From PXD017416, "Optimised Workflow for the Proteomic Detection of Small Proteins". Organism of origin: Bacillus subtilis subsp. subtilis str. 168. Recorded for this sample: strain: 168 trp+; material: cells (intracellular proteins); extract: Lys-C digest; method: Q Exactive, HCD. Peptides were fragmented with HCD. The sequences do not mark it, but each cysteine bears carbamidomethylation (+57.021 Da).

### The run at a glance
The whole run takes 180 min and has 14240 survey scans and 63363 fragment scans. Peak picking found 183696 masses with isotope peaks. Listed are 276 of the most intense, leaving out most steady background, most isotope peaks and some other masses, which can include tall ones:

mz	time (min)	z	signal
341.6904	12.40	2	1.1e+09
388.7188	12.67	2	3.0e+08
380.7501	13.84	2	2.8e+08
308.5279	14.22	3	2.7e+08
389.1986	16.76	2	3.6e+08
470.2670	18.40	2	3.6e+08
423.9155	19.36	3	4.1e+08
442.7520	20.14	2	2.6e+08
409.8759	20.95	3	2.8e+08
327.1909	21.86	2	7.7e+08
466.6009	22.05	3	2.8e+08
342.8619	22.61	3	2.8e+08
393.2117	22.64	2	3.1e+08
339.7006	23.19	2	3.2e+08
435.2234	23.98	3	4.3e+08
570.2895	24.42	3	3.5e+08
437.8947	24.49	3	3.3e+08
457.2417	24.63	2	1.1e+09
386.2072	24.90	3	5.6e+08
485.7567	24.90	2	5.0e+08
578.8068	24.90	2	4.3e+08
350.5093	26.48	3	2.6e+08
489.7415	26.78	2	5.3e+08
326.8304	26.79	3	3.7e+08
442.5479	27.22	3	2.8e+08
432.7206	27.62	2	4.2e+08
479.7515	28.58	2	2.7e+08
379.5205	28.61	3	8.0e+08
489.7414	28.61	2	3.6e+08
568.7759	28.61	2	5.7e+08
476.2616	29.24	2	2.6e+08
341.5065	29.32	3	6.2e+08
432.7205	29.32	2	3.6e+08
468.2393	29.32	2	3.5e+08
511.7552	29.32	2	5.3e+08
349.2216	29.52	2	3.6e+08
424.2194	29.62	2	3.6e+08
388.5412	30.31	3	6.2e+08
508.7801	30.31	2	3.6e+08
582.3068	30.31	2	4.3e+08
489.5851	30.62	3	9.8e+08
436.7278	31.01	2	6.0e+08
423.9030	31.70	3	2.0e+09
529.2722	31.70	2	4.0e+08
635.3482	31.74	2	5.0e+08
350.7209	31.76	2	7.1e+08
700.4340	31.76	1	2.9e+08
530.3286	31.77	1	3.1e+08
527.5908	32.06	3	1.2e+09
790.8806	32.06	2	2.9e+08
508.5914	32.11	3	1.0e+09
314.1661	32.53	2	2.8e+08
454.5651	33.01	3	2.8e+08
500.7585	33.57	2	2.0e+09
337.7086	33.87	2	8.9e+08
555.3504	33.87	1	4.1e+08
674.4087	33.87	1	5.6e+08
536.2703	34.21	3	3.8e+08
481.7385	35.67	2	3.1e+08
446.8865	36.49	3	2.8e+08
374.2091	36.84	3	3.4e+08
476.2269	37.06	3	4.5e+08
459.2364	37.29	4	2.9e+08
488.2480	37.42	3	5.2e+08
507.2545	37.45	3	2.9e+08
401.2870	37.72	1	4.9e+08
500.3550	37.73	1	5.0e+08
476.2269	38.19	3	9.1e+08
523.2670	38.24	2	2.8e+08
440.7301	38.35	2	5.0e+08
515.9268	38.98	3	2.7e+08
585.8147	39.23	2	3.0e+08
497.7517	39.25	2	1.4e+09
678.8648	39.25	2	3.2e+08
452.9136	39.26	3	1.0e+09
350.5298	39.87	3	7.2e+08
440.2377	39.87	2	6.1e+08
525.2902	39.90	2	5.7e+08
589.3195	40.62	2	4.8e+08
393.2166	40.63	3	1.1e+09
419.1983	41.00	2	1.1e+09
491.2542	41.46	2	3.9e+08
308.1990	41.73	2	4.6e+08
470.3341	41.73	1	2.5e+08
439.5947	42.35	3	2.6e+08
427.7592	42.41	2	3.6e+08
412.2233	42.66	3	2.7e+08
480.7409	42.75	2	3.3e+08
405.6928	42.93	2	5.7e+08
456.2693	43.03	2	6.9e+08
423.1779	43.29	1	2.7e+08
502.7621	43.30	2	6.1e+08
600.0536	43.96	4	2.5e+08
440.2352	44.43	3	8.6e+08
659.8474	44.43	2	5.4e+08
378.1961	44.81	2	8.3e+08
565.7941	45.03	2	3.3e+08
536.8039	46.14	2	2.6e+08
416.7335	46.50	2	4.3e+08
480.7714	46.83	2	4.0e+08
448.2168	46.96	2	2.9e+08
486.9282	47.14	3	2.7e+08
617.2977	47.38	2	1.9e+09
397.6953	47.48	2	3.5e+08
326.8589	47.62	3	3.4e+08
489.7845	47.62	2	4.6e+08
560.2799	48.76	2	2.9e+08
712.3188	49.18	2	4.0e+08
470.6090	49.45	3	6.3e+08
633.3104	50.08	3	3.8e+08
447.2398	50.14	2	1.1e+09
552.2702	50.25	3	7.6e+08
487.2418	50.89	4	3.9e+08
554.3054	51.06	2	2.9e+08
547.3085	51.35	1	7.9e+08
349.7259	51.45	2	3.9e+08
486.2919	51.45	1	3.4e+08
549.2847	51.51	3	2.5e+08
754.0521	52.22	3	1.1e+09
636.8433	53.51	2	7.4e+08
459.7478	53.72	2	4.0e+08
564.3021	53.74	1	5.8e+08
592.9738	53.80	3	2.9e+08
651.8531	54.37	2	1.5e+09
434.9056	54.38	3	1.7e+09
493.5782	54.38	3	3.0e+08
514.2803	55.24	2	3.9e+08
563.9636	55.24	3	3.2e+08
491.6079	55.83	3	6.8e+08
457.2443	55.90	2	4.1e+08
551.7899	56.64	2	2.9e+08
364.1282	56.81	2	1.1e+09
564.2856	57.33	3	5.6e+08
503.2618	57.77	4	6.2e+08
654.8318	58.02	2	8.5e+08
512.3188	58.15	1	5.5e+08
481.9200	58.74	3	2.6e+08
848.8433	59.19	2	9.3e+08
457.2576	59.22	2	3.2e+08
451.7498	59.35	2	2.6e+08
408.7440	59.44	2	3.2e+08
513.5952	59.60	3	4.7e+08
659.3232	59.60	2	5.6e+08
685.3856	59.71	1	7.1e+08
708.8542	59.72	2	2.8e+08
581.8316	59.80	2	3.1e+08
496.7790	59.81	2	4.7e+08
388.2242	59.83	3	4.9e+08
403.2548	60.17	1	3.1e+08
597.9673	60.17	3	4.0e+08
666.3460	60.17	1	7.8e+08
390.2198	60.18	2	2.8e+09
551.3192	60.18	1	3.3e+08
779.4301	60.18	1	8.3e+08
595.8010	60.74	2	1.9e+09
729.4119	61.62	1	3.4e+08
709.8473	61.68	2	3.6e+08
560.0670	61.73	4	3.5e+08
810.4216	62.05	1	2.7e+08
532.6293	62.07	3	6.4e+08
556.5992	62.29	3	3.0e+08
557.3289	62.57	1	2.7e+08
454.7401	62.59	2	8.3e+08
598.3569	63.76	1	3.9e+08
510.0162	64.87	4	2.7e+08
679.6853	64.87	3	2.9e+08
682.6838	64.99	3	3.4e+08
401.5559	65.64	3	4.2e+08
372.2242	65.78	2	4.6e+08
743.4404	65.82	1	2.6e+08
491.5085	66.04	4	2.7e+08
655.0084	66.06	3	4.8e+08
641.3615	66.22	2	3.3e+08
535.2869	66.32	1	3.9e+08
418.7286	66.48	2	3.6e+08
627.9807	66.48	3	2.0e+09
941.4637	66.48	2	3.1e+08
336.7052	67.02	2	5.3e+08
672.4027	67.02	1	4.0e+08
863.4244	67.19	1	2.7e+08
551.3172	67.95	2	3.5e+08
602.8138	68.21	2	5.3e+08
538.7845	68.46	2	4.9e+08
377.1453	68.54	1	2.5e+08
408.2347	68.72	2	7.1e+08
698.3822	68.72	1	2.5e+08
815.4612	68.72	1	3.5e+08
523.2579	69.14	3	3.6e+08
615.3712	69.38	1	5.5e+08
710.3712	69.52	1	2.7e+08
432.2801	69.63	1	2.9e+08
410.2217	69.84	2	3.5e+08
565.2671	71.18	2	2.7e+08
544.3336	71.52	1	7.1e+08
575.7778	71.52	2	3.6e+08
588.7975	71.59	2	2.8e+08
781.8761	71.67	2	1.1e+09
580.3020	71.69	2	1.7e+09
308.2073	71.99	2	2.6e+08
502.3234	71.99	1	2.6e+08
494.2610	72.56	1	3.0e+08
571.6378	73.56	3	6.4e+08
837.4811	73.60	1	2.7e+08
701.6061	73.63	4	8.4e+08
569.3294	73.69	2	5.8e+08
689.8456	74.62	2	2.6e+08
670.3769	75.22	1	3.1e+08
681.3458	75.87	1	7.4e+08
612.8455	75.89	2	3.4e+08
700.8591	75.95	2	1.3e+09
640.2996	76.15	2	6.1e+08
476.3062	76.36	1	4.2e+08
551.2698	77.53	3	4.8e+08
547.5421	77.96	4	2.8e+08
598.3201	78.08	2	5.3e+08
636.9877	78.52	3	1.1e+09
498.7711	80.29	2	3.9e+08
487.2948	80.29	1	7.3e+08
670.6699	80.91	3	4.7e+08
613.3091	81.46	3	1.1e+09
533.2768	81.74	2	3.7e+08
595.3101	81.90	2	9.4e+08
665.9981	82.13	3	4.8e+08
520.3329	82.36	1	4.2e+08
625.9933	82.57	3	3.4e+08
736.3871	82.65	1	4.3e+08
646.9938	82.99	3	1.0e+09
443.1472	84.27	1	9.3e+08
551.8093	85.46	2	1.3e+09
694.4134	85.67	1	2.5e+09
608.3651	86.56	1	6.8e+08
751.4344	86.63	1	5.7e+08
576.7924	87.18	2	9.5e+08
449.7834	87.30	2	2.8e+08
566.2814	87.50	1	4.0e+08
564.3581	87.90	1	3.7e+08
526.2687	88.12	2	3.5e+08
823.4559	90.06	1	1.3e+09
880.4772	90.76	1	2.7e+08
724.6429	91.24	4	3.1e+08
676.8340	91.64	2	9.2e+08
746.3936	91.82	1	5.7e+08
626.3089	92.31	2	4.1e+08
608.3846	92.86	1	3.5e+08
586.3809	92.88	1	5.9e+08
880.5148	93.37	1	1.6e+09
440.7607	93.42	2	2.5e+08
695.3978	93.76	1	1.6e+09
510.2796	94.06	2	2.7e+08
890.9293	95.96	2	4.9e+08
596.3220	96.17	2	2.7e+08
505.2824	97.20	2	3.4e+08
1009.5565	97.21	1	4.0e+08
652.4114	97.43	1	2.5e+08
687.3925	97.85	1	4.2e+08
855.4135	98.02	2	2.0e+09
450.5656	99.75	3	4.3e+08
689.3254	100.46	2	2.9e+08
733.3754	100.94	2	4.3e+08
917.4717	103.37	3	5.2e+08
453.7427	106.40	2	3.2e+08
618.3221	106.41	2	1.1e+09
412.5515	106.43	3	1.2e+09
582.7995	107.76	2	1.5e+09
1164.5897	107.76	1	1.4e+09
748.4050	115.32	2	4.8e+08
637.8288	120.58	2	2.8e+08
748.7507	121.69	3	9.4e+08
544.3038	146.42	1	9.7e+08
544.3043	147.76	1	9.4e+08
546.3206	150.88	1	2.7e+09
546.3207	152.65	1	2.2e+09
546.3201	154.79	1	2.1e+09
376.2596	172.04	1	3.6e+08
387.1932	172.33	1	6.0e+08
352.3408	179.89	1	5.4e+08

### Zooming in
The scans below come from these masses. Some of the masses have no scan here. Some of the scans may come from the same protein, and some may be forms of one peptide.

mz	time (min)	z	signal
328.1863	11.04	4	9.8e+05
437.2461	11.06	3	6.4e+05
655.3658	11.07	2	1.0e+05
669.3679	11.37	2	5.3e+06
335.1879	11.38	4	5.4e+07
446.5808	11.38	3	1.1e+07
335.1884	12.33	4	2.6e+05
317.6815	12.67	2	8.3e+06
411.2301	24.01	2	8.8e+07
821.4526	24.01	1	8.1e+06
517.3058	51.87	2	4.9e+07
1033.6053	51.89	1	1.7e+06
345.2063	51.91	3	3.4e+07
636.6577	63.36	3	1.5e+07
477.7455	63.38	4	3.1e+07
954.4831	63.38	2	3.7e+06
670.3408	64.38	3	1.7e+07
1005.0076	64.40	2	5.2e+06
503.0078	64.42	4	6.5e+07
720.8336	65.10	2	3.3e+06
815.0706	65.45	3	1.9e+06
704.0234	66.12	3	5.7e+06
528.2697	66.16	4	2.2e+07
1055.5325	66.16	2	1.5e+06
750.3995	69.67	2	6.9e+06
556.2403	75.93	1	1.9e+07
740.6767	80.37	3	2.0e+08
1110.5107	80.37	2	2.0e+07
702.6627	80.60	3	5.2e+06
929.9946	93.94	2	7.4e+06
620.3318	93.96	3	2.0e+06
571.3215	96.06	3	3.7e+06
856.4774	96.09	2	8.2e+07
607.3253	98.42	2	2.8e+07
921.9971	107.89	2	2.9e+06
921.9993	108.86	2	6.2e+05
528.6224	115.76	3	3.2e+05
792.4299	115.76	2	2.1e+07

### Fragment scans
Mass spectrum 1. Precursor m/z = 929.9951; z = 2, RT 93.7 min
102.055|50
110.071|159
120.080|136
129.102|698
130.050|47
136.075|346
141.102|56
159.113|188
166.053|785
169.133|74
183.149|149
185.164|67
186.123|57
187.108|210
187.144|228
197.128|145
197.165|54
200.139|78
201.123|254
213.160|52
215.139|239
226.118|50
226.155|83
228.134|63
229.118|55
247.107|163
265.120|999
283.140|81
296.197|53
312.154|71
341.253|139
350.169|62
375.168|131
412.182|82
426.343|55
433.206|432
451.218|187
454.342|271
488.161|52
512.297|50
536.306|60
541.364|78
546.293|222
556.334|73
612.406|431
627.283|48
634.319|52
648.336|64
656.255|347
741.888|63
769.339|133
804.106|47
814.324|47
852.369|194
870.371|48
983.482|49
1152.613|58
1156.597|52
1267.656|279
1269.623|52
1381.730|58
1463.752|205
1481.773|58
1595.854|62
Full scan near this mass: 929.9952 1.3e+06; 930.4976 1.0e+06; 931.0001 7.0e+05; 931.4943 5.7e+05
Proposed sequence: KVIISAPANEEDITIVM(+15.99), probability 99%
Source protein: Glyceraldehyde-3-phosphate dehydrogenase 1 (gapA, P09124)
Matched peaks: imm. E = 102.055, y1 = 166.053, y2-CH4SO = 201.123, y2 = 265.120, int PAN = 283.140, b3 = 341.253, int PANE = 412.182, a4 = 426.343, b4 = 454.342, int NEED = 488.161, b10++ = 512.297, b5 = 541.364, b6 = 612.406, b12++ = 634.319, b11 = 1152.613, b12 = 1267.656, b14-H2O = 1463.752, b14 = 1481.773

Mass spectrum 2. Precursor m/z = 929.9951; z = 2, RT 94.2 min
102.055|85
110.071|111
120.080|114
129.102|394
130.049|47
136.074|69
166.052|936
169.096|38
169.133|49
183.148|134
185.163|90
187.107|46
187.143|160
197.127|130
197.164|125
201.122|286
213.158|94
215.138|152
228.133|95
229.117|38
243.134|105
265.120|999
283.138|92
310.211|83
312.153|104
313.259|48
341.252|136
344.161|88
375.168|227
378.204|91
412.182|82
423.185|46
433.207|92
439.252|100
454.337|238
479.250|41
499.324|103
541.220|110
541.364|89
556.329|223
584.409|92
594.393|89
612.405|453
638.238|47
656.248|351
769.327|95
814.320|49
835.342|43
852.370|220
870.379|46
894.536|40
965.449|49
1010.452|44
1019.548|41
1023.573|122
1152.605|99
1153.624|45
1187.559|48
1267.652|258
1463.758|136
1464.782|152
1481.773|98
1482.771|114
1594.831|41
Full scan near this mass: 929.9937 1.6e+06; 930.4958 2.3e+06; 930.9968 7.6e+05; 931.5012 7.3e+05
Same precursor as scan 1. The peaks in common include that scan's b3, b4, b5, b6, b12, b14, y1 and y2.
Proposed sequence: KVIISAPANEEDITIVM(+15.99), probability 99%
Source protein: Glyceraldehyde-3-phosphate dehydrogenase 1 (gapA, P09124)
Matched peaks: imm. E = 102.055, y1 = 166.052, int AP = 169.096, int VI-CO = 185.163, int IT-CO = 187.143, int IT-H2O = 197.127, y2-CH4SO = 201.122, int VI = 213.158, int IT = 215.138, int DI = 229.117, y2 = 265.120, int PAN = 283.138, a3 = 313.259, b3 = 341.252, y3 = 378.204, int PANE = 412.182, b4 = 454.337, y4 = 479.250, int PANEE = 541.220, b5 = 541.364, a6 = 584.409, b6-H2O = 594.393, b6 = 612.405, int PANEED = 656.248, b9 = 894.536, y8 = 965.449, b10 = 1023.573, b12 = 1267.652, b14-H2O = 1463.758, b14 = 1481.773, b14 isotope = 1482.771

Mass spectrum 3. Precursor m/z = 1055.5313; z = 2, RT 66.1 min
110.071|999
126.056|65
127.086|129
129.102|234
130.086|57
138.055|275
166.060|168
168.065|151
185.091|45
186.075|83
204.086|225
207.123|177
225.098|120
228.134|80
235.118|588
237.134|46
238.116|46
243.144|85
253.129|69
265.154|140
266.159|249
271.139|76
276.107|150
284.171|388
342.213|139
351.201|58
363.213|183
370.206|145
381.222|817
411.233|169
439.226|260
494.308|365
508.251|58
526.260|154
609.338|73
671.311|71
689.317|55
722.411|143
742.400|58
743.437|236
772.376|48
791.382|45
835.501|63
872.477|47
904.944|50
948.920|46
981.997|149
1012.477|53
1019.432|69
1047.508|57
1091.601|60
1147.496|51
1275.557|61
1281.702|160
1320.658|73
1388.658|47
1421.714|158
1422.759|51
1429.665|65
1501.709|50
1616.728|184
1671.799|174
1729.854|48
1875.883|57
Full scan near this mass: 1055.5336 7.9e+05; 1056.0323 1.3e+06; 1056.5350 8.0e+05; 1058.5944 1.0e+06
Proposed sequence: TTVHSYTNDQQILDLPHK, probability 99%
Source protein: Glyceraldehyde-3-phosphate dehydrogenase 1 (gapA, P09124)
Matched peaks: imm. H = 110.071, y1-H2O = 129.102, y1-NH3 = 130.086, b2-H2O = 185.091, int PH-CO = 207.123, int HS = 225.098, int PH = 235.118, int VH = 237.134, y2-H2O = 266.159, y2 = 284.171, y3-H2O = 363.213, int QQI = 370.206, y3 = 381.222, a4 = 411.233, b4 = 439.226, y4 = 494.308, b5-H2O = 508.251, b5 = 526.260, y5 = 609.338, b6-H2O = 671.311, b6 = 689.317, y6 = 722.411, b7-H2O = 772.376, y7 = 835.501, y15++ = 904.944, b9 = 1019.432, y9 = 1091.601, b10 = 1147.496, b11 = 1275.557, y11 = 1320.658, b12 = 1388.658, y12 = 1421.714, b13 = 1501.709, b14 = 1616.728, y14 = 1671.799, b15 = 1729.854

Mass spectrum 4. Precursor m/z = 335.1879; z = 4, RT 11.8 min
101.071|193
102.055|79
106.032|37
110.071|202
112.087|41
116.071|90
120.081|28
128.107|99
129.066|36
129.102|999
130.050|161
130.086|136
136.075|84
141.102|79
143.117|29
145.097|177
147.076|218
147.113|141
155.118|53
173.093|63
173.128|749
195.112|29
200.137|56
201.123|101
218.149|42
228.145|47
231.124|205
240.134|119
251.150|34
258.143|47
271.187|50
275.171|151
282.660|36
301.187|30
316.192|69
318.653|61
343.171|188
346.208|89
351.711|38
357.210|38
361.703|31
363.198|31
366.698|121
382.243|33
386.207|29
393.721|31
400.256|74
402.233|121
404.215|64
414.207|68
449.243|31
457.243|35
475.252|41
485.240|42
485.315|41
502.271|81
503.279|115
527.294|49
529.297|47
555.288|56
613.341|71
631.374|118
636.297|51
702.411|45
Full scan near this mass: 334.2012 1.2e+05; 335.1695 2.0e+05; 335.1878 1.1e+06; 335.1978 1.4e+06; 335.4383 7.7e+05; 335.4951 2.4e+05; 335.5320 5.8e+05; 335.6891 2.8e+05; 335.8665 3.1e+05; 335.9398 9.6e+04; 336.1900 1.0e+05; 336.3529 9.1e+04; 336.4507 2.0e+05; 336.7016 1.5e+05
Proposed sequence: RADAAKHLEAGAK, probability 99%
Source protein: Glyceraldehyde-3-phosphate dehydrogenase 1 (gapA, P09124)
Matched peaks: imm. E = 102.055, imm. H = 110.071, imm. R-NH3 = 112.087, y1-H2O = 129.102, y1-NH3 = 130.086, y1 = 147.113, y2-H2O = 200.137, y2-NH3 = 201.123, y2 = 218.149, b2 = 228.145, y3-NH3 = 258.143, y3 = 275.171, b3 = 343.171, y4 = 346.208, y7++ = 363.198, b7-H2O++ = 366.698, b4 = 414.207, y5-H2O = 457.243, y5 = 475.252, b5 = 485.240, b6 = 613.341

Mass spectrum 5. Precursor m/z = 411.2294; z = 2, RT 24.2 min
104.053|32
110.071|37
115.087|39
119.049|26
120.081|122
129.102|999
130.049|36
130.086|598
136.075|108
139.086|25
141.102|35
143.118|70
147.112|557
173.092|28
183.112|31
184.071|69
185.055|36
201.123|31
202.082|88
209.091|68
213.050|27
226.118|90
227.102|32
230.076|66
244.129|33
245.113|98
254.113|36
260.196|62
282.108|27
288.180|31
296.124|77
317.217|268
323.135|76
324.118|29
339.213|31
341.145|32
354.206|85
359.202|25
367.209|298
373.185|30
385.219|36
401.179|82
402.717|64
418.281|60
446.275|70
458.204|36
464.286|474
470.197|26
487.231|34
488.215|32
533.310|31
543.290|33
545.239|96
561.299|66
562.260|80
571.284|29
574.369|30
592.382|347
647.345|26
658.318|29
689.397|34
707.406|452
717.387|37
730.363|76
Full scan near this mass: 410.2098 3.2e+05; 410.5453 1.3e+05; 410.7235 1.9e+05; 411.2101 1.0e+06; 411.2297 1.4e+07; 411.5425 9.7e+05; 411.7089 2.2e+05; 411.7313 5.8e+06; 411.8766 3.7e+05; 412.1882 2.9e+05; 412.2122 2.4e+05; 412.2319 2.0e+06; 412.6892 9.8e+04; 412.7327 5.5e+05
Proposed sequence: NDKFGIK, probability 99%
Source protein: Glyceraldehyde-3-phosphate dehydrogenase 1 (gapA, P09124)
Matched peaks: imm. F = 120.081, y1-H2O = 129.102, y1-NH3 = 130.086, y1 = 147.112, a2 = 202.082, b2-NH3 = 213.050, b2 = 230.076, int DK = 244.129, y2 = 260.196, y5-NH3++ = 288.180, y3 = 317.217, b3-NH3 = 341.145, y6++ = 354.206, parent-NH3++ = 402.717, y4-H2O = 446.275, y4 = 464.286, b4-H2O = 487.231, b4-NH3 = 488.215, b5-NH3 = 545.239, b5 = 562.260, y5 = 592.382, b6-NH3 = 658.318, y6-H2O = 689.397, y6 = 707.406

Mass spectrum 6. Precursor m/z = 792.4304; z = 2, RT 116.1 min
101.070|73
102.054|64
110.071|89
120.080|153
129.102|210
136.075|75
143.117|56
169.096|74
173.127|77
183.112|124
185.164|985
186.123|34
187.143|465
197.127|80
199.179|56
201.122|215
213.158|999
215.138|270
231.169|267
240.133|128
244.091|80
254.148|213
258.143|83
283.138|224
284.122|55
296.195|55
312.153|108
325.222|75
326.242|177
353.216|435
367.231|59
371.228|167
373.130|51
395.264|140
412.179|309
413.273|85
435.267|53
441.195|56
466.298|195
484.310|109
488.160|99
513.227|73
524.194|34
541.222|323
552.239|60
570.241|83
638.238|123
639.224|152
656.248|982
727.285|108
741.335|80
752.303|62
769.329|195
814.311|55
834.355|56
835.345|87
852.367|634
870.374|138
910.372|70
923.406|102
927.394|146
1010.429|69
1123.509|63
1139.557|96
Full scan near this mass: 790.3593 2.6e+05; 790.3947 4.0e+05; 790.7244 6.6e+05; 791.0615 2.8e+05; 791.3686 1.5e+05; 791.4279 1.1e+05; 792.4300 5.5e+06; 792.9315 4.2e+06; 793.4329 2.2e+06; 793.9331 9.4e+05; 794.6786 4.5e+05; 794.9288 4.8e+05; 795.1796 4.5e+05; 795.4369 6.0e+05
Proposed sequence: VIISAPANEEDITIV, probability 90%
Source protein: Glyceraldehyde-3-phosphate dehydrogenase 1 (gapA, P09124)
Matched peaks: imm. E = 102.054, a2 = 185.164, b2 = 213.158, y2 = 231.169, int APA = 240.133, int PAN = 283.138, b3 = 326.242, b4-H2O = 395.264, int PANE = 412.179, b4 = 413.273, b5-H2O = 466.298, b5 = 484.310, int NEED = 488.160, int PANEE = 541.222, int PANEED = 656.248, b11 = 1139.557

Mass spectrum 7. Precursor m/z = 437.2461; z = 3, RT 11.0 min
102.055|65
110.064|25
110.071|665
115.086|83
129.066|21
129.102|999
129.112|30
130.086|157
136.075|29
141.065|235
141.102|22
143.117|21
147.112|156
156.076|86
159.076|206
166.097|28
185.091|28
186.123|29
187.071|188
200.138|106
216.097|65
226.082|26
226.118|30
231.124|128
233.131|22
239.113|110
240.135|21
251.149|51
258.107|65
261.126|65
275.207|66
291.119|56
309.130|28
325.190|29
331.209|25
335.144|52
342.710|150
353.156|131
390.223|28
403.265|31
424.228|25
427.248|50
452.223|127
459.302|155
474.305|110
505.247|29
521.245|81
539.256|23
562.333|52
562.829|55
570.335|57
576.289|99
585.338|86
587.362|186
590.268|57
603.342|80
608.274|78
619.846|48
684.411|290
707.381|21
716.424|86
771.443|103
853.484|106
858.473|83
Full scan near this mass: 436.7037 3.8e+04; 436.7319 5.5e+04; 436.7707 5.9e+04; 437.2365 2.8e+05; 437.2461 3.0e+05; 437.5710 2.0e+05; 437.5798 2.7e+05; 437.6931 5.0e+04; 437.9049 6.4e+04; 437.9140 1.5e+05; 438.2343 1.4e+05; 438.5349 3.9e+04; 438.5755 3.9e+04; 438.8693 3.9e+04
Proposed sequence: ADAAKHLEAGAKK, probability 99%
Source protein: Glyceraldehyde-3-phosphate dehydrogenase 1 (gapA, P09124)
Matched peaks: imm. E = 102.055, imm. H = 110.071, y1-H2O = 129.102, y1-NH3 = 130.086, y1 = 147.112, a2 = 159.076, b2 = 187.071, b3 = 258.107, y2 = 275.207, y4 = 403.265, y8++ = 427.248, y5 = 474.305, y11++ = 562.333, y11++ isotope = 562.829, b6-H2O = 576.289, y6-H2O = 585.338, y6 = 603.342, y12++ = 619.846, b7 = 707.381, y7 = 716.424, y8 = 853.484

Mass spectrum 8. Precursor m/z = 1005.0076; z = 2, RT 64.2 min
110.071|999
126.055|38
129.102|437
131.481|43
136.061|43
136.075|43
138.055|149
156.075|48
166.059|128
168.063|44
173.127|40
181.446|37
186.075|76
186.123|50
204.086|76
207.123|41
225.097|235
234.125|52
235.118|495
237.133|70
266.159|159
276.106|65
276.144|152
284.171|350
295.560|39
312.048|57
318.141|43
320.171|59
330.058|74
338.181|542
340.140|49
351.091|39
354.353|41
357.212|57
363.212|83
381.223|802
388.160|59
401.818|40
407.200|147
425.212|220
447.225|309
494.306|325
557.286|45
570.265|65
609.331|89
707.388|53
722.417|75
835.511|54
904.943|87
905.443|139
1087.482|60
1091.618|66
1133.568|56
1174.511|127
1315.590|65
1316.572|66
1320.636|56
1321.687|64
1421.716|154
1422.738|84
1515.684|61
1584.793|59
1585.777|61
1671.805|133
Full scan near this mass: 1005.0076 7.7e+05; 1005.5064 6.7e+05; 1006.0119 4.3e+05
Against scan 3, the neutral mass is about 101.05 Da lighter. Recurring here: that scan's y3, y4, y5, y6, y9, y12, y14 and y15++. Moved by the same mass: scan 3's b4 to 338.181 (b3 here), b5 to 425.212 (b4 here), b11 to 1174.511 (b10 here), b14 to 1515.684 (b13 here).
Proposed sequence: TVHSYTNDQQILDLPHK, probability 99%
Source protein: Glyceraldehyde-3-phosphate dehydrogenase 1 (gapA, P09124)
Matched peaks: imm. H = 110.071, y1-H2O = 129.102, imm. Y = 136.075, a2 = 173.127, int PH-CO = 207.123, int HS = 225.097, int PH = 235.118, int VH = 237.133, y2-H2O = 266.159, y2 = 284.171, b3-H2O = 320.171, b3 = 338.181, y3-H2O = 363.212, y3 = 381.223, int HSY = 388.160, b4-H2O = 407.200, b4 = 425.212, y4 = 494.306, b5-H2O = 570.265, y5 = 609.331, y6 = 722.417, y15++ = 904.943, y15++ isotope = 905.443, y9 = 1091.618, b10 = 1174.511, y12 = 1421.716, b13 = 1515.684, y13 = 1584.793, y14 = 1671.805

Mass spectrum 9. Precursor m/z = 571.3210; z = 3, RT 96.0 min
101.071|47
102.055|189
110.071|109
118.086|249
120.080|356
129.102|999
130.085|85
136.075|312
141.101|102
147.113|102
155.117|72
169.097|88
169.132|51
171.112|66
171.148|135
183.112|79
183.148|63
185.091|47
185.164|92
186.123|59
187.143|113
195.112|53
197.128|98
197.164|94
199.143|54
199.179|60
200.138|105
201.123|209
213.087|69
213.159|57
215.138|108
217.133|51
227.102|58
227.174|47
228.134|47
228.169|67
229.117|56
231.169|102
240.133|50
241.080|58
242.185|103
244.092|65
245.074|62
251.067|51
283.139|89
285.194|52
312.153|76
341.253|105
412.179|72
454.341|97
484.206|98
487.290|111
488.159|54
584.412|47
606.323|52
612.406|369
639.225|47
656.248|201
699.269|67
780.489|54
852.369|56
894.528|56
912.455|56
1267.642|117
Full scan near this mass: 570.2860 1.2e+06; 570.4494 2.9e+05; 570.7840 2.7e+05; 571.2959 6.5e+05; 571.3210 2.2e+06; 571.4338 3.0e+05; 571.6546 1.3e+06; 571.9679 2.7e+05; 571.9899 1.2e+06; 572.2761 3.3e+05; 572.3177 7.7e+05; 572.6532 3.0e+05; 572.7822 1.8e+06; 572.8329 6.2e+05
Relative to scan 6, the neutral mass is about 128.09 Da heavier. Recurring here: scan 6's y2. Shifted by that mass: that scan's b2 to 341.253 (b3 here), b3 to 454.341 (b4 here), b5 to 612.406 (b6 here), b11 to 1267.642 (b12 here).
Proposed sequence: KVIISAPANEEDITIV, probability 99%
Source protein: Glyceraldehyde-3-phosphate dehydrogenase 1 (gapA, P09124)
Matched peaks: imm. E = 102.055, y1 = 118.086, y2-H2O = 213.159, b2 = 228.169, y2 = 231.169, b3 = 341.253, b4 = 454.341, a6 = 584.412, b6 = 612.406, b8 = 780.489, b9 = 894.528, b12 = 1267.642

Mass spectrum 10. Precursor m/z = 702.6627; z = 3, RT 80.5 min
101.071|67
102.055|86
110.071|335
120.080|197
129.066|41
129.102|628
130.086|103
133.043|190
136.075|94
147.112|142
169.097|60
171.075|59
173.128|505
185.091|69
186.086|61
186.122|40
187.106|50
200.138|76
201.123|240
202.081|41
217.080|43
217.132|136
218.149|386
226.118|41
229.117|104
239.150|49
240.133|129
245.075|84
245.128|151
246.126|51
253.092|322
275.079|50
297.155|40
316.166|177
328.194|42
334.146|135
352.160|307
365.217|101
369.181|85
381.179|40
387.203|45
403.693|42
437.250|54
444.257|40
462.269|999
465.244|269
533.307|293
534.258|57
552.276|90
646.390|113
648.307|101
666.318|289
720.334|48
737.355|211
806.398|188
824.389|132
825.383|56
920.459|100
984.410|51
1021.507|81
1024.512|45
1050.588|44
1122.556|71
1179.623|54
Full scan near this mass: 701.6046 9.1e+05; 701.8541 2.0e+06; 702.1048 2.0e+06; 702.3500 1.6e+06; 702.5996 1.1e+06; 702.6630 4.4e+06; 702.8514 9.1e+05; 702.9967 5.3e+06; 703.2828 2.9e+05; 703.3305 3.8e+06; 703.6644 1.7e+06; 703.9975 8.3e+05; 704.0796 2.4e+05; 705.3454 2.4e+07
Proposed sequence: HDVISNASCTTNCLAPFAK, probability 99%
Source protein: Glyceraldehyde-3-phosphate dehydrogenase 1 (gapA, P09124)
Matched peaks: imm. H = 110.071, imm. F = 120.080, y1-H2O = 129.102, y1-NH3 = 130.086, imm. C(cam) = 133.043, y1 = 147.112, int AP = 169.097, int NA = 186.086, y2-H2O = 200.138, y2-NH3 = 201.123, int SN = 202.081, int PF-CO = 217.132, y2 = 218.149, int PF = 245.128, b2 = 253.092, int NC = 275.079, int APF = 316.166, b3-H2O = 334.146, b3 = 352.160, y3 = 365.217, b7++ = 369.181, int APFA = 387.203, b8-H2O++ = 403.693, a4 = 437.250, y4-H2O = 444.257, y4 = 462.269, b4 = 465.244, y5 = 533.307, b5 = 552.276, y6 = 646.390, b6-H2O = 648.307, b6 = 666.318, b7-NH3 = 720.334, b7 = 737.355, b8 = 824.389, y8 = 920.459, b9 = 984.410, y9 = 1021.507, y10 = 1122.556

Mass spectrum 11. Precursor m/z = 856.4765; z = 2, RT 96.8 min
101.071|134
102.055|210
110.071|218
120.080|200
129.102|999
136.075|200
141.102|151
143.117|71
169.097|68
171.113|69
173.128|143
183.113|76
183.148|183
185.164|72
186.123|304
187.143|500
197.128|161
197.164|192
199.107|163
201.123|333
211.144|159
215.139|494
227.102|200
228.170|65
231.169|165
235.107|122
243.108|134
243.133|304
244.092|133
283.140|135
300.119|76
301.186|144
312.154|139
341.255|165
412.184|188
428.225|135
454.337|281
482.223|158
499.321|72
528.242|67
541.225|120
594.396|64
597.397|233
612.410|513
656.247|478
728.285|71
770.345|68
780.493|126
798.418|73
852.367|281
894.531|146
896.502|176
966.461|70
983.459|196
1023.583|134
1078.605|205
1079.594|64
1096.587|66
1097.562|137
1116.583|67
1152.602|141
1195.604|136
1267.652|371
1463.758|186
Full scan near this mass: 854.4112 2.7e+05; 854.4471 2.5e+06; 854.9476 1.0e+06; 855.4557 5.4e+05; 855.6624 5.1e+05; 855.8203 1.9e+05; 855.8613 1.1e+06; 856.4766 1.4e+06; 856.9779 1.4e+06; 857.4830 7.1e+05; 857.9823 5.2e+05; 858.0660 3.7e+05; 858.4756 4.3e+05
Same neutral mass as scan 9, in a different charge state. Shared peaks include that scan's b2, b3, b4, b6, b8, b9, b12 and y2.
Proposed sequence: KVIISAPANEEDITIV, probability 99%
Source protein: Glyceraldehyde-3-phosphate dehydrogenase 1 (gapA, P09124)
Matched peaks: imm. E = 102.055, b2-NH3 = 211.144, b2 = 228.170, y2 = 231.169, b3 = 341.255, b4 = 454.337, b6-H2O = 594.396, b6 = 612.410, b8 = 780.493, b9 = 894.531, b10 = 1023.583, b12 = 1267.652, b14-H2O = 1463.758

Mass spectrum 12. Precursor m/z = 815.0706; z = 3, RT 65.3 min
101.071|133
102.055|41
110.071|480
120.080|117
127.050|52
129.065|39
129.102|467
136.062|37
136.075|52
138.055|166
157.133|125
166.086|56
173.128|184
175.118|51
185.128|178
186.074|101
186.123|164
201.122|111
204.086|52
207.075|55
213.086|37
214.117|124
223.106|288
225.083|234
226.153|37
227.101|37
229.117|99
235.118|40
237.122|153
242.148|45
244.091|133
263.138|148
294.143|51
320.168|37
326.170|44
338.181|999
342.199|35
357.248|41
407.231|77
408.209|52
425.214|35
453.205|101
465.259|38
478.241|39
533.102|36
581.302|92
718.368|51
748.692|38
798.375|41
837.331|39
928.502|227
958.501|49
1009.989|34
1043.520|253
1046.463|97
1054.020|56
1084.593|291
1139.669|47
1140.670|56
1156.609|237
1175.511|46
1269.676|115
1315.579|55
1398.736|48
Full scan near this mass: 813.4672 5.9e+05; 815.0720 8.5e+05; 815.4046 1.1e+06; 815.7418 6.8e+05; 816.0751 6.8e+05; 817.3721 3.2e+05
Against scan 8, this peptide measures about 434.19 Da heavier. Shared peaks include scan 8's b3 and b4. Moved by the same mass: that scan's y2 to 718.368 (y5 here), y4 to 928.502 (y7 here), y5 to 1043.520 (y8 here), y6 to 1156.609 (y9 here).
Proposed sequence: TVHSYTNDQQILDLPHKDYR, probability 99%
Source protein: Glyceraldehyde-3-phosphate dehydrogenase 1 (gapA, P09124)
Matched peaks: imm. Q = 101.071, imm. H = 110.071, imm. Y = 136.075, a2 = 173.128, y1 = 175.118, b2 = 201.122, int LD = 229.117, int PH = 235.118, int QI = 242.148, int DQ = 244.091, b3-H2O = 320.168, int DLP = 326.170, b3 = 338.181, int ILD = 342.199, y6++ = 408.209, b4 = 425.214, y3 = 453.205, int PHKD = 478.241, y4 = 581.302, y5 = 718.368, y6-NH3 = 798.375, y7 = 928.502, y16++ = 1009.989, y8 = 1043.520, b9 = 1046.463, y9 = 1156.609, y10 = 1269.676

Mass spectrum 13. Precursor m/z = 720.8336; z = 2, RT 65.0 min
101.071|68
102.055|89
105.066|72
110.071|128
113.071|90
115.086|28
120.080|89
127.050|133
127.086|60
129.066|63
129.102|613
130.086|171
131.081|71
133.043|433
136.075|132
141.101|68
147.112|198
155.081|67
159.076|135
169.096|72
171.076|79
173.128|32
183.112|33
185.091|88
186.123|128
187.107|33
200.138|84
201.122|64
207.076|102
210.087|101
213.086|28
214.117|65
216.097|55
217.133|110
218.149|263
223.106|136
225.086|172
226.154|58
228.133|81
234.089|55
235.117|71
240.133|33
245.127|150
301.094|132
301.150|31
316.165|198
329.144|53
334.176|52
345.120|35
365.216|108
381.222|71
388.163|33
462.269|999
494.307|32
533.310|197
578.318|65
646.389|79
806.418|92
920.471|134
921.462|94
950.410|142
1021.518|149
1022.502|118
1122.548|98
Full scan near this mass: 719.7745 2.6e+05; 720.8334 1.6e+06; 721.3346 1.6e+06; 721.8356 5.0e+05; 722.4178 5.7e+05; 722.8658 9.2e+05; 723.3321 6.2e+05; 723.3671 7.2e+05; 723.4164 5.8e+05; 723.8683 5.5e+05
Compared with scan 10, the neutral mass is about 665.31 Da lighter. The peaks in common include that scan's y2, y3, y4, y5, y6, y8, y9 and y10. Shifted by that mass: that scan's b8 to 159.076 (b2 here).
Proposed sequence: ASCTTNCLAPFAK, probability 99%
Source protein: Glyceraldehyde-3-phosphate dehydrogenase 1 (gapA, P09124)
Matched peaks: imm. F = 120.080, y1-H2O = 129.102, y1-NH3 = 130.086, a2 = 131.081, imm. C(cam) = 133.043, y1 = 147.112, b2 = 159.076, y2-H2O = 200.138, y2-NH3 = 201.122, y2 = 218.149, b3-H2O = 301.094, int APF = 316.165, y3 = 365.216, int NCL = 388.163, y4 = 462.269, y5 = 533.310, y6 = 646.389, y7 = 806.418, y8 = 920.471, y9 = 1021.518, y10 = 1122.548

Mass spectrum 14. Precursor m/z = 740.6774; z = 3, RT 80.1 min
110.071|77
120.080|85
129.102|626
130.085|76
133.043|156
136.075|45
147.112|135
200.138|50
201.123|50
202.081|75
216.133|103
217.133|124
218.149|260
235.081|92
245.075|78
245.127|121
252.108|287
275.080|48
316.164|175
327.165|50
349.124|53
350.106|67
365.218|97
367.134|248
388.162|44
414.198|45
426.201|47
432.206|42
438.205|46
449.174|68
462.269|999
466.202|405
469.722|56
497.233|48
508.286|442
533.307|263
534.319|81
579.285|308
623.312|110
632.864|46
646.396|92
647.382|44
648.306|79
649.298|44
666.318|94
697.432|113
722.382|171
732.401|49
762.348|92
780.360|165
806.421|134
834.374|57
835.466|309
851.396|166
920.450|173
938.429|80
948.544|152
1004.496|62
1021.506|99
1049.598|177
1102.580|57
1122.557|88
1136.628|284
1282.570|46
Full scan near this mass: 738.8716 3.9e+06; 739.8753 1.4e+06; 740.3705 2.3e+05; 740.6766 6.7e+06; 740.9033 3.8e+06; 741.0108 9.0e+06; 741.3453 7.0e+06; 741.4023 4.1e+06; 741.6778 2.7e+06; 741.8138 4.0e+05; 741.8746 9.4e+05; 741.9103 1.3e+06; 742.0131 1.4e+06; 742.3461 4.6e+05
Relative to scan 10, the neutral mass is about 114.04 Da heavier. The peaks in common include that scan's y1, y2, y3, y4, y5, y9 and y10. Shifted by that mass: that scan's b2 to 367.134 (b3 here), b3 to 466.202 (b4 here), b4 to 579.285 (b5 here), b5 to 666.318 (b6 here), b6 to 780.360 (b7 here).
Proposed sequence: NHDVISNASCTTNCLAPFAK, probability 99%
Source protein: Glyceraldehyde-3-phosphate dehydrogenase 1 (gapA, P09124)
Matched peaks: imm. H = 110.071, imm. F = 120.080, y1-H2O = 129.102, y1-NH3 = 130.085, imm. C(cam) = 133.043, y1 = 147.112, y2-H2O = 200.138, y2-NH3 = 201.123, int SN = 202.081, int PF-CO = 217.133, y2 = 218.149, b2-NH3 = 235.081, int PF = 245.127, b2 = 252.108, int NC = 275.080, int APF = 316.164, b3-H2O = 349.124, b3-NH3 = 350.106, y3 = 365.218, b3 = 367.134, int NCL = 388.162, b8++ = 426.201, a4 = 438.205, b4-NH3 = 449.174, y4 = 462.269, b4 = 466.202, b9++ = 469.722, y5 = 533.307, b5 = 579.285, b6-H2O = 648.306, b6 = 666.318, b7-H2O = 762.348, b7 = 780.360, y7 = 806.421, b8-NH3 = 834.374, b8 = 851.396, b9 = 938.429, y9 = 1021.506, y10 = 1122.557

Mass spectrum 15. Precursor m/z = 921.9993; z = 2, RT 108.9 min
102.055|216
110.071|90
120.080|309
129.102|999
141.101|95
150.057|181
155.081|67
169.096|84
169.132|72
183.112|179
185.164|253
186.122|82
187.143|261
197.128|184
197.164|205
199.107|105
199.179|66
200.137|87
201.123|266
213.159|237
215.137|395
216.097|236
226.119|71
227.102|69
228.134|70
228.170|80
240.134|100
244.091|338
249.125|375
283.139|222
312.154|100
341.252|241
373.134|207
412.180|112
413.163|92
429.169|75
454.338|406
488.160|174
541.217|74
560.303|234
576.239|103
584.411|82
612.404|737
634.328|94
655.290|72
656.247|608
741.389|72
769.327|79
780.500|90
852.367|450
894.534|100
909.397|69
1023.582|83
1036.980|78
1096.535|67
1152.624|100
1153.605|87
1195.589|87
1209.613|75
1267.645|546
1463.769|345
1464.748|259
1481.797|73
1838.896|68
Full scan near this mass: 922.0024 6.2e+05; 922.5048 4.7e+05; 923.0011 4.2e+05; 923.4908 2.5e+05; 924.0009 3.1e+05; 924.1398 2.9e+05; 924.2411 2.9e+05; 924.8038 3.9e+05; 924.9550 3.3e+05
Compared with scan 1, the neutral mass is about 15.99 Da lighter. Shared peaks include that scan's b3, b4, b6, b11, b12, b12++ and b14. Shifted by that mass: scan 1's y1 to 150.057, y2 to 249.125.
Proposed sequence: KVIISAPANEEDITIVM, probability 99%
Source protein: Glyceraldehyde-3-phosphate dehydrogenase 1 (gapA, P09124)
Matched peaks: imm. E = 102.055, y1 = 150.057, b2 = 228.170, int APA = 240.134, y2 = 249.125, int PAN = 283.139, b3 = 341.252, int NEE = 373.134, int PANE = 412.180, b4 = 454.338, int NEED = 488.160, a6 = 584.411, b6 = 612.404, b12++ = 634.328, int PANEED = 656.247, b14++ = 741.389, b8 = 780.500, b9 = 894.534, b10 = 1023.582, b11 = 1152.624, b12 = 1267.645, b14-H2O = 1463.769, b14-NH3 = 1464.748, b14 = 1481.797

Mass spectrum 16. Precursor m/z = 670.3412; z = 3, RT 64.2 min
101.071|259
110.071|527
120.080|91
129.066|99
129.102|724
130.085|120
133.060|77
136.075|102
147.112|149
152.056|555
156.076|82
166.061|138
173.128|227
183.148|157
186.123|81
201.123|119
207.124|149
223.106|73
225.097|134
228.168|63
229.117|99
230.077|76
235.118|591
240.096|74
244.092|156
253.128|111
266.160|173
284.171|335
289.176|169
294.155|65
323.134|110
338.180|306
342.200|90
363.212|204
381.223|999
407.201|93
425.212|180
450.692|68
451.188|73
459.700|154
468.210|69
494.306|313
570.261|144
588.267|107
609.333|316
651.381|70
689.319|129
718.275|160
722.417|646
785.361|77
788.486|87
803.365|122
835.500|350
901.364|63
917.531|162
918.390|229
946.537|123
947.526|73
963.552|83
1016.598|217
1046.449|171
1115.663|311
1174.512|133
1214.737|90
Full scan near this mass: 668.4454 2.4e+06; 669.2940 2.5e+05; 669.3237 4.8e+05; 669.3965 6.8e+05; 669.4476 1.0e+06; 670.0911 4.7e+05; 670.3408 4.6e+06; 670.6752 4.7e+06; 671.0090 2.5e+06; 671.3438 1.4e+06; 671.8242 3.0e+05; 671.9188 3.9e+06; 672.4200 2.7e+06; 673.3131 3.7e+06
The same neutral mass as scan 8, in a different charge state and at about the same time. The peaks in common include that scan's b3, b4, b10, y2, y3, y4, y5 and y6.
Proposed sequence: TVHSYTNDQQILDLPHK, probability 99%
Source protein: Glyceraldehyde-3-phosphate dehydrogenase 1 (gapA, P09124)
Matched peaks: imm. Q = 101.071, imm. H = 110.071, y1-H2O = 129.102, y1-NH3 = 130.085, imm. Y = 136.075, y1 = 147.112, a2 = 173.128, b2 = 201.123, int PH-CO = 207.124, int HS = 225.097, int LD = 229.117, int ND = 230.077, int PH = 235.118, int DQ = 244.092, y2-H2O = 266.160, y2 = 284.171, b3 = 338.180, int ILD = 342.200, y3-H2O = 363.212, y3 = 381.223, b4-H2O = 407.201, b4 = 425.212, b8-H2O++ = 450.692, b8-NH3++ = 451.188, b8++ = 459.700, y4 = 494.306, b5-H2O = 570.261, y5 = 609.333, b6 = 689.319, y6 = 722.417, b7-H2O = 785.361, b7 = 803.365, y7 = 835.500, b8-NH3 = 901.364, b8 = 918.390, y8-NH3 = 946.537, y8 = 963.552, b9 = 1046.449, b10 = 1174.512

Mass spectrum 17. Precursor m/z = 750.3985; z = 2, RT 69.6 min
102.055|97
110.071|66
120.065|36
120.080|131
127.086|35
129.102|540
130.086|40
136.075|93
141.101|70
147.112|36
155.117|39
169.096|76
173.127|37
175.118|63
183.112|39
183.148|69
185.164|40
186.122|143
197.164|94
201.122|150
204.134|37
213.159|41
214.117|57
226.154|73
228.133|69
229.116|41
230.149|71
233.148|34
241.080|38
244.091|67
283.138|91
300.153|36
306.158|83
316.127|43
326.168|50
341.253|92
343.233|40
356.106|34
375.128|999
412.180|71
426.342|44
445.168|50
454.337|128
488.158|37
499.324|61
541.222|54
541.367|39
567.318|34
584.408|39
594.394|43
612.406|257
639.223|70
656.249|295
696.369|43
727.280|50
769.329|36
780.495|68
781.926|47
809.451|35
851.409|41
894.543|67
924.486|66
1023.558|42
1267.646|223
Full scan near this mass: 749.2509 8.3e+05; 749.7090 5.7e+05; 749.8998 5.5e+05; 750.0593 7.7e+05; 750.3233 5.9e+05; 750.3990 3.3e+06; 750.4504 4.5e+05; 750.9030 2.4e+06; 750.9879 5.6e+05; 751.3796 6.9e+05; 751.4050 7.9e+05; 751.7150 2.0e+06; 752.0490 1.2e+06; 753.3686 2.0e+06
Against scan 11, the neutral mass is about 212.16 Da lighter. Shared peaks include that scan's b3, b4, b6, b8, b9 and b12.
Proposed sequence: KVIISAPANEEDIT, probability 99%
Source protein: Glyceraldehyde-3-phosphate dehydrogenase 1 (gapA, P09124)
Matched peaks: y1-H2O = 102.055, y1 = 120.065, y2 = 233.148, b3 = 341.253, a4 = 426.342, b4 = 454.337, b5 = 541.367, a6 = 584.408, b6-H2O = 594.394, b6 = 612.406, b8 = 780.495, b9 = 894.543, b12 = 1267.646

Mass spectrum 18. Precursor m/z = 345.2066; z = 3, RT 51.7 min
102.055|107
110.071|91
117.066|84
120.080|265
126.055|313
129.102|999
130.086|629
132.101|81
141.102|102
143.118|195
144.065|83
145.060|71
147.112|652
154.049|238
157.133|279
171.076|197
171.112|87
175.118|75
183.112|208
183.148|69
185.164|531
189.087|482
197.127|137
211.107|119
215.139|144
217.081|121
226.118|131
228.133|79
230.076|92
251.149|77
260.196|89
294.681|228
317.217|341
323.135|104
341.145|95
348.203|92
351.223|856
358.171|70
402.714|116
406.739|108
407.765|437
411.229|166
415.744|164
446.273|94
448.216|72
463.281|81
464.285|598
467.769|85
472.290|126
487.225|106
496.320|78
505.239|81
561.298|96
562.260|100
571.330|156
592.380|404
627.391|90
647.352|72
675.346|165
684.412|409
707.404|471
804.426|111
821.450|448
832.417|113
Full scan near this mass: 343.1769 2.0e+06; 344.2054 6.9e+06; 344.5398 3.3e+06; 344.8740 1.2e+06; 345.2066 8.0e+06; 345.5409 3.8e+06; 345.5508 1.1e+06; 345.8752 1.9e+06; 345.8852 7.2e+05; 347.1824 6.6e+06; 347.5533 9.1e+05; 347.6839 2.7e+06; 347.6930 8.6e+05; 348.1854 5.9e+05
Relative to scan 5, the neutral mass is about 212.15 Da heavier. Shared peaks include scan 5's y1, y2, y3, y4, y5 and y6.
Proposed sequence: VLNDKFGIK, probability 99%
Source protein: Glyceraldehyde-3-phosphate dehydrogenase 1 (gapA, P09124)
Matched peaks: imm. F = 120.080, y1-H2O = 129.102, y1-NH3 = 130.086, y1 = 147.112, a2 = 185.164, y2 = 260.196, y3 = 317.217, int NDK = 358.171, y7-NH3++ = 402.714, y7++ = 411.229, y4-H2O = 446.273, int DKFG = 448.216, y4 = 464.285, y8++ = 467.769, int NDKF = 505.239, y5 = 592.380, y6 = 707.404, y7-NH3 = 804.426, y7 = 821.450

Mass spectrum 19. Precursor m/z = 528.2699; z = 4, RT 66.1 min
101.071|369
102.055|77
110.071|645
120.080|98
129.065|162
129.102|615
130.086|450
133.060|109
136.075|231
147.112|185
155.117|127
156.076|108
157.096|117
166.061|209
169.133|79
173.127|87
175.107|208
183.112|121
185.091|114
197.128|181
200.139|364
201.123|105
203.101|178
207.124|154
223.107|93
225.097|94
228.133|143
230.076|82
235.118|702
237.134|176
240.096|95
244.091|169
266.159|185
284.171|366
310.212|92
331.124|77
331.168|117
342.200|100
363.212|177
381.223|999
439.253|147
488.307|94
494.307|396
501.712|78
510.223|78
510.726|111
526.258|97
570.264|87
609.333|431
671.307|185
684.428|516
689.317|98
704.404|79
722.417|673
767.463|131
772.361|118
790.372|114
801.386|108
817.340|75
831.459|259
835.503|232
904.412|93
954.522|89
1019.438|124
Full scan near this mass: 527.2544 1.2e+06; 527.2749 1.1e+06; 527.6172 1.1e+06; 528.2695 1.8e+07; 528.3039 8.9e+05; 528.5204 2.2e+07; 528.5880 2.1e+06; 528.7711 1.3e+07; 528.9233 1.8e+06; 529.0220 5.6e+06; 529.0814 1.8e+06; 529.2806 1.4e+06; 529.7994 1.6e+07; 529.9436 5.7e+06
The same neutral mass as scan 3, at another charge and at about the same time. The peaks in common include scan 3's b6, b9, y2, y3, y4, y5, y6 and y7.
Proposed sequence: TTVHSYTNDQQILDLPHK, probability 99%
Source protein: Glyceraldehyde-3-phosphate dehydrogenase 1 (gapA, P09124)
Matched peaks: imm. Q = 101.071, imm. H = 110.071, y1-H2O = 129.102, y1-NH3 = 130.086, imm. Y = 136.075, y1 = 147.112, int TV-CO = 173.127, a2 = 175.107, int TV-H2O = 183.112, b2-H2O = 185.091, int TV = 201.123, b2 = 203.101, int PH-CO = 207.124, int HS = 225.097, int ND = 230.076, int PH = 235.118, int VH = 237.134, int DQ = 244.091, y2-H2O = 266.159, y2 = 284.171, int TND = 331.124, int ILD = 342.200, y3-H2O = 363.212, y3 = 381.223, int LDLP = 439.253, y4 = 494.307, b9-NH3++ = 501.712, b9++ = 510.223, b5 = 526.258, y5 = 609.333, b6-H2O = 671.307, b6 = 689.317, y6-H2O = 704.404, y6 = 722.417, b7-H2O = 772.361, b7 = 790.372, y7 = 835.503, b8 = 904.412, b9 = 1019.438

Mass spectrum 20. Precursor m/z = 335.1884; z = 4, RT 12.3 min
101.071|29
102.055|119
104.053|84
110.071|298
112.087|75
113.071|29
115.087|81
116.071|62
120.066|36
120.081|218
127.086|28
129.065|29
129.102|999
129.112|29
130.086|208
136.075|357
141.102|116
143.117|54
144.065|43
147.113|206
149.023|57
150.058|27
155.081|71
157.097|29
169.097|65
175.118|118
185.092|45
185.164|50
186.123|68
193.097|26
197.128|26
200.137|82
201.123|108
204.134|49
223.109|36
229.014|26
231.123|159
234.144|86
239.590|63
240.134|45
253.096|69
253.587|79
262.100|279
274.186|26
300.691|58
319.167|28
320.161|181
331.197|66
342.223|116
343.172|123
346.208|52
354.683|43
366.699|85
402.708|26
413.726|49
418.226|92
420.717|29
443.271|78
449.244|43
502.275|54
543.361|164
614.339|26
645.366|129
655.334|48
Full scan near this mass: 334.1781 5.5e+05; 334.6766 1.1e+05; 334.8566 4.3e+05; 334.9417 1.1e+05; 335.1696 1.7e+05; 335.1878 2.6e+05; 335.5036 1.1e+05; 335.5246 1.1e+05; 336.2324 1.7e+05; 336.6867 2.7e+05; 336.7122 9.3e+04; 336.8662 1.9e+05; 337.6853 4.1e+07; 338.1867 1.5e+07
The same precursor as scan 4. Shared peaks include that scan's b3, y1 and y4.
Proposed sequence: RADAAKHLEAGAK, probability 90%
Source protein: Glyceraldehyde-3-phosphate dehydrogenase 1 (gapA, P09124)
Matched peaks: imm. E = 102.055, imm. H = 110.071, imm. R-NH3 = 112.087, y1-H2O = 129.102, a1 = 129.112, y1-NH3 = 130.086, y1 = 147.113, y2-H2O = 200.137, y2-NH3 = 201.123, b3 = 343.172, y4 = 346.208, y7-NH3++ = 354.683, b7-H2O++ = 366.699

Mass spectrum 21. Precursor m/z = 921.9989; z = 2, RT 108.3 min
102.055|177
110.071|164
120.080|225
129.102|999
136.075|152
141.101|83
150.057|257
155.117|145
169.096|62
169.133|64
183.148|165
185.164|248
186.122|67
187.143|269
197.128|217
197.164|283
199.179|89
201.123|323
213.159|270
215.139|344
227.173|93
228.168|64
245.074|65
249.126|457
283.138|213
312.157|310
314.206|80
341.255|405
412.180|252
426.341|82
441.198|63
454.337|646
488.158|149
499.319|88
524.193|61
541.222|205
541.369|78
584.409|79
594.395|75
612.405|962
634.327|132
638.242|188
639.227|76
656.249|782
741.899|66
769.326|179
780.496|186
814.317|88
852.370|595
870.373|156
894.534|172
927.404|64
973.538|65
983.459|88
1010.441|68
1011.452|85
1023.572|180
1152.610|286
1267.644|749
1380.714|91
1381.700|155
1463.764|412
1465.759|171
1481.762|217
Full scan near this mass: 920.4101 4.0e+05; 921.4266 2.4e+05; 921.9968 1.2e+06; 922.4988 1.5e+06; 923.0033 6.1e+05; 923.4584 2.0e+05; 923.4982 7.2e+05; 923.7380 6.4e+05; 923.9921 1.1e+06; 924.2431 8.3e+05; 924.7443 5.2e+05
Same precursor as scan 15. Recurring here: that scan's b8, b9, b10, b11, b12, b12++, y1 and y2.
Proposed sequence: KVIISAPANEEDITIVM, probability 99%
Source protein: Glyceraldehyde-3-phosphate dehydrogenase 1 (gapA, P09124)
Matched peaks: imm. E = 102.055, y1 = 150.057, b2 = 228.168, y2 = 249.126, int PAN = 283.138, int IIS = 314.206, b3 = 341.255, int PANE = 412.180, a4 = 426.341, b4 = 454.337, int NEED = 488.158, int PANEE = 541.222, b5 = 541.369, a6 = 584.409, b6-H2O = 594.395, b6 = 612.405, b12++ = 634.327, int PANEED = 656.249, b8 = 780.496, b9 = 894.534, b10 = 1023.572, b11 = 1152.610, b12 = 1267.644, b13 = 1380.714, b14-H2O = 1463.764, b14 = 1481.762

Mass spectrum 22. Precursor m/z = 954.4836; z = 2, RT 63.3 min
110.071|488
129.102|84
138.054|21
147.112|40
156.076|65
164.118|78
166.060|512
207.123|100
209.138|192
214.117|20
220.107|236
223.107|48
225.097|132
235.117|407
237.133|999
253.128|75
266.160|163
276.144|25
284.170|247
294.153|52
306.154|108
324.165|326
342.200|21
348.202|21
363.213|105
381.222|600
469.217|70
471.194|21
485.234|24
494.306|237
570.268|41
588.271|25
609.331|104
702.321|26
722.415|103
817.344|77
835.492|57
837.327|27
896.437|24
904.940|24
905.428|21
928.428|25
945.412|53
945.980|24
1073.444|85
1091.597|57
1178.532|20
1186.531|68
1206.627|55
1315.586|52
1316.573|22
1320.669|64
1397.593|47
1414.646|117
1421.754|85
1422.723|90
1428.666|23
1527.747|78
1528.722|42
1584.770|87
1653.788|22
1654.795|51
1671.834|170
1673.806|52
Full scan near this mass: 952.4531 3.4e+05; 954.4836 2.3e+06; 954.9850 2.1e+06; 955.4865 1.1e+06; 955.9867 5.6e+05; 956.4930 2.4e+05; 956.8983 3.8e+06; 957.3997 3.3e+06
Against scan 8, the neutral mass is about 101.05 Da lighter. Shared peaks include scan 8's y3, y4, y5, y6, y9, y13, y14 and y15++. Moved by the same mass: that scan's b3 to 237.133 (b2 here), b4 to 324.165 (b3 here), b10 to 1073.444 (b9 here), b13 to 1414.646 (b12 here), y12 to 1320.669 (y11 here).
Proposed sequence: VHSYTNDQQILDLPHK, probability 99%
Source protein: Glyceraldehyde-3-phosphate dehydrogenase 1 (gapA, P09124)
Matched peaks: imm. H = 110.071, y1-H2O = 129.102, y1 = 147.112, int PH-CO = 207.123, a2 = 209.138, int HS = 225.097, int PH = 235.117, b2 = 237.133, y2-H2O = 266.160, y2 = 284.170, b3-H2O = 306.154, b3 = 324.165, int ILD = 342.200, int LPH = 348.202, y3-H2O = 363.213, y3 = 381.222, b4-H2O = 469.217, int DQQI = 485.234, y4 = 494.306, b5-H2O = 570.268, b5 = 588.271, y5 = 609.331, b6 = 702.321, y6 = 722.415, b7 = 817.344, y7 = 835.492, y15-NH3++ = 896.437, y15++ = 904.940, b8 = 945.412, parent-NH3++ = 945.980, b9 = 1073.444, y9 = 1091.597, b10 = 1186.531, y10 = 1206.627, y11 = 1320.669, b12 = 1414.646, y12 = 1421.754, b13 = 1527.747, y13 = 1584.770, y14-H2O = 1653.788, y14-NH3 = 1654.795, y14 = 1671.834

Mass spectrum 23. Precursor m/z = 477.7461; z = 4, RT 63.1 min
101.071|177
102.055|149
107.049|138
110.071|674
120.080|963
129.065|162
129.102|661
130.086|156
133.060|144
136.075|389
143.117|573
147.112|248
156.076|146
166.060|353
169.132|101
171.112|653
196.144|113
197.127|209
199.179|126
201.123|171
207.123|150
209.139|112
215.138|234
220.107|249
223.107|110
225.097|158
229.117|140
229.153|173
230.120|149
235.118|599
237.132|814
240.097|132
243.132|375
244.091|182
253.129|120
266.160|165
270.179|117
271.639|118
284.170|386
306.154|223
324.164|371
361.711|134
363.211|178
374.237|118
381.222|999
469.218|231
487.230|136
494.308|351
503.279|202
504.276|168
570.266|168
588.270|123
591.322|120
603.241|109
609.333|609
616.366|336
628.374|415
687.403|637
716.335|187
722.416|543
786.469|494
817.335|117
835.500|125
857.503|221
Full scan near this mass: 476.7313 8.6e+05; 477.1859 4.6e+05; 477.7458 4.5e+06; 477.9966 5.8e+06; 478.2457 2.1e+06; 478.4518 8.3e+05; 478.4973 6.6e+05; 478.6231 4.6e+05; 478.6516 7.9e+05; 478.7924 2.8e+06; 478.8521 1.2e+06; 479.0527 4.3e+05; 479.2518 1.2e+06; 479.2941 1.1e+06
The same neutral mass as scan 22, at another charge and at about the same time. Recurring here: scan 22's b7, y1, y2, y3, y4, y5, y6 and y7.
Proposed sequence: VHSYTNDQQILDLPHK, probability 99%
Source protein: Glyceraldehyde-3-phosphate dehydrogenase 1 (gapA, P09124)
Matched peaks: imm. Q = 101.071, imm. H = 110.071, y1-H2O = 129.102, y1-NH3 = 130.086, imm. Y = 136.075, y1 = 147.112, int LD-CO = 201.123, int PH-CO = 207.123, a2 = 209.139, int HS = 225.097, int LD = 229.117, int PH = 235.118, b2 = 237.132, int DQ = 244.091, y2-H2O = 266.160, y2 = 284.170, b3-H2O = 306.154, b3 = 324.164, y6++ = 361.711, y3-H2O = 363.211, y3 = 381.222, b4-H2O = 469.218, b4 = 487.230, y4 = 494.308, b5-H2O = 570.266, b5 = 588.270, y5-H2O = 591.322, y5 = 609.333, y6 = 722.416, b7 = 817.335, y7 = 835.500

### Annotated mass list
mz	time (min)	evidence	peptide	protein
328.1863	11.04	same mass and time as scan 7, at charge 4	ADAAKHLEAGAKK	gapA
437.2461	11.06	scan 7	ADAAKHLEAGAKK	gapA
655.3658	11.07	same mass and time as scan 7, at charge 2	ADAAKHLEAGAKK	gapA
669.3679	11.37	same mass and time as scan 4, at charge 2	RADAAKHLEAGAK	gapA
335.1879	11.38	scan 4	RADAAKHLEAGAK	gapA
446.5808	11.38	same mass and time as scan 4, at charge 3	RADAAKHLEAGAK	gapA
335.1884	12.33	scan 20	RADAAKHLEAGAK	gapA
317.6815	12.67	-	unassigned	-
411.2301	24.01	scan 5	NDKFGIK	gapA
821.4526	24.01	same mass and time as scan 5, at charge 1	NDKFGIK	gapA
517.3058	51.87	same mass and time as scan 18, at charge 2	VLNDKFGIK	gapA
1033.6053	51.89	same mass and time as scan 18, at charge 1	VLNDKFGIK	gapA
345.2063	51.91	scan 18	VLNDKFGIK	gapA
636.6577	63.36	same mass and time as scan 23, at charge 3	VHSYTNDQQILDLPHK	gapA
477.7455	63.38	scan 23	VHSYTNDQQILDLPHK	gapA
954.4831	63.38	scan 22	VHSYTNDQQILDLPHK	gapA
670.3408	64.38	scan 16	TVHSYTNDQQILDLPHK	gapA
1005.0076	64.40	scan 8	TVHSYTNDQQILDLPHK	gapA
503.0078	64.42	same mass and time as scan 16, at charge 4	TVHSYTNDQQILDLPHK	gapA
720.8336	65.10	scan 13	ASCTTNCLAPFAK	gapA
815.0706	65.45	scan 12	TVHSYTNDQQILDLPHKDYR	gapA
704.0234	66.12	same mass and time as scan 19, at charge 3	TTVHSYTNDQQILDLPHK	gapA
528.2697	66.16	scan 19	TTVHSYTNDQQILDLPHK	gapA
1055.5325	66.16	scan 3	TTVHSYTNDQQILDLPHK	gapA
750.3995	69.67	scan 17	KVIISAPANEEDIT	gapA
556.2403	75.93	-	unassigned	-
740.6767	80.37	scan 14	NHDVISNASCTTNCLAPFAK	gapA
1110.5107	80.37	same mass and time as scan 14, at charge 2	NHDVISNASCTTNCLAPFAK	gapA
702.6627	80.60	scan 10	HDVISNASCTTNCLAPFAK	gapA
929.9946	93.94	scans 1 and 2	KVIISAPANEEDITIVM(+15.99)	gapA
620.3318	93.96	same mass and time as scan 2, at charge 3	KVIISAPANEEDITIVM(+15.99)	gapA
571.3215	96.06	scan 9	KVIISAPANEEDITIV	gapA
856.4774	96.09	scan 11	KVIISAPANEEDITIV	gapA
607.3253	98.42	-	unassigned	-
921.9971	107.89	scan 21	KVIISAPANEEDITIVM	gapA
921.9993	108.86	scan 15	KVIISAPANEEDITIVM	gapA
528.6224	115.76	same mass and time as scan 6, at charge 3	VIISAPANEEDITIV	gapA
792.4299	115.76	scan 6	VIISAPANEEDITIV	gapA

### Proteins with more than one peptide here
- Scans 1, 2, 3, 4, 5, 6, 7, 8, 9, 10, 11, 12, 13, 14, 15, 16, 17, 18, 19, 20, 21, 22 and 23: 15 peptides of Glyceraldehyde-3-phosphate dehydrogenase 1 (gapA, P09124). These scans cover residues 103-132, 143-171 and 176-196 of its 335 residues.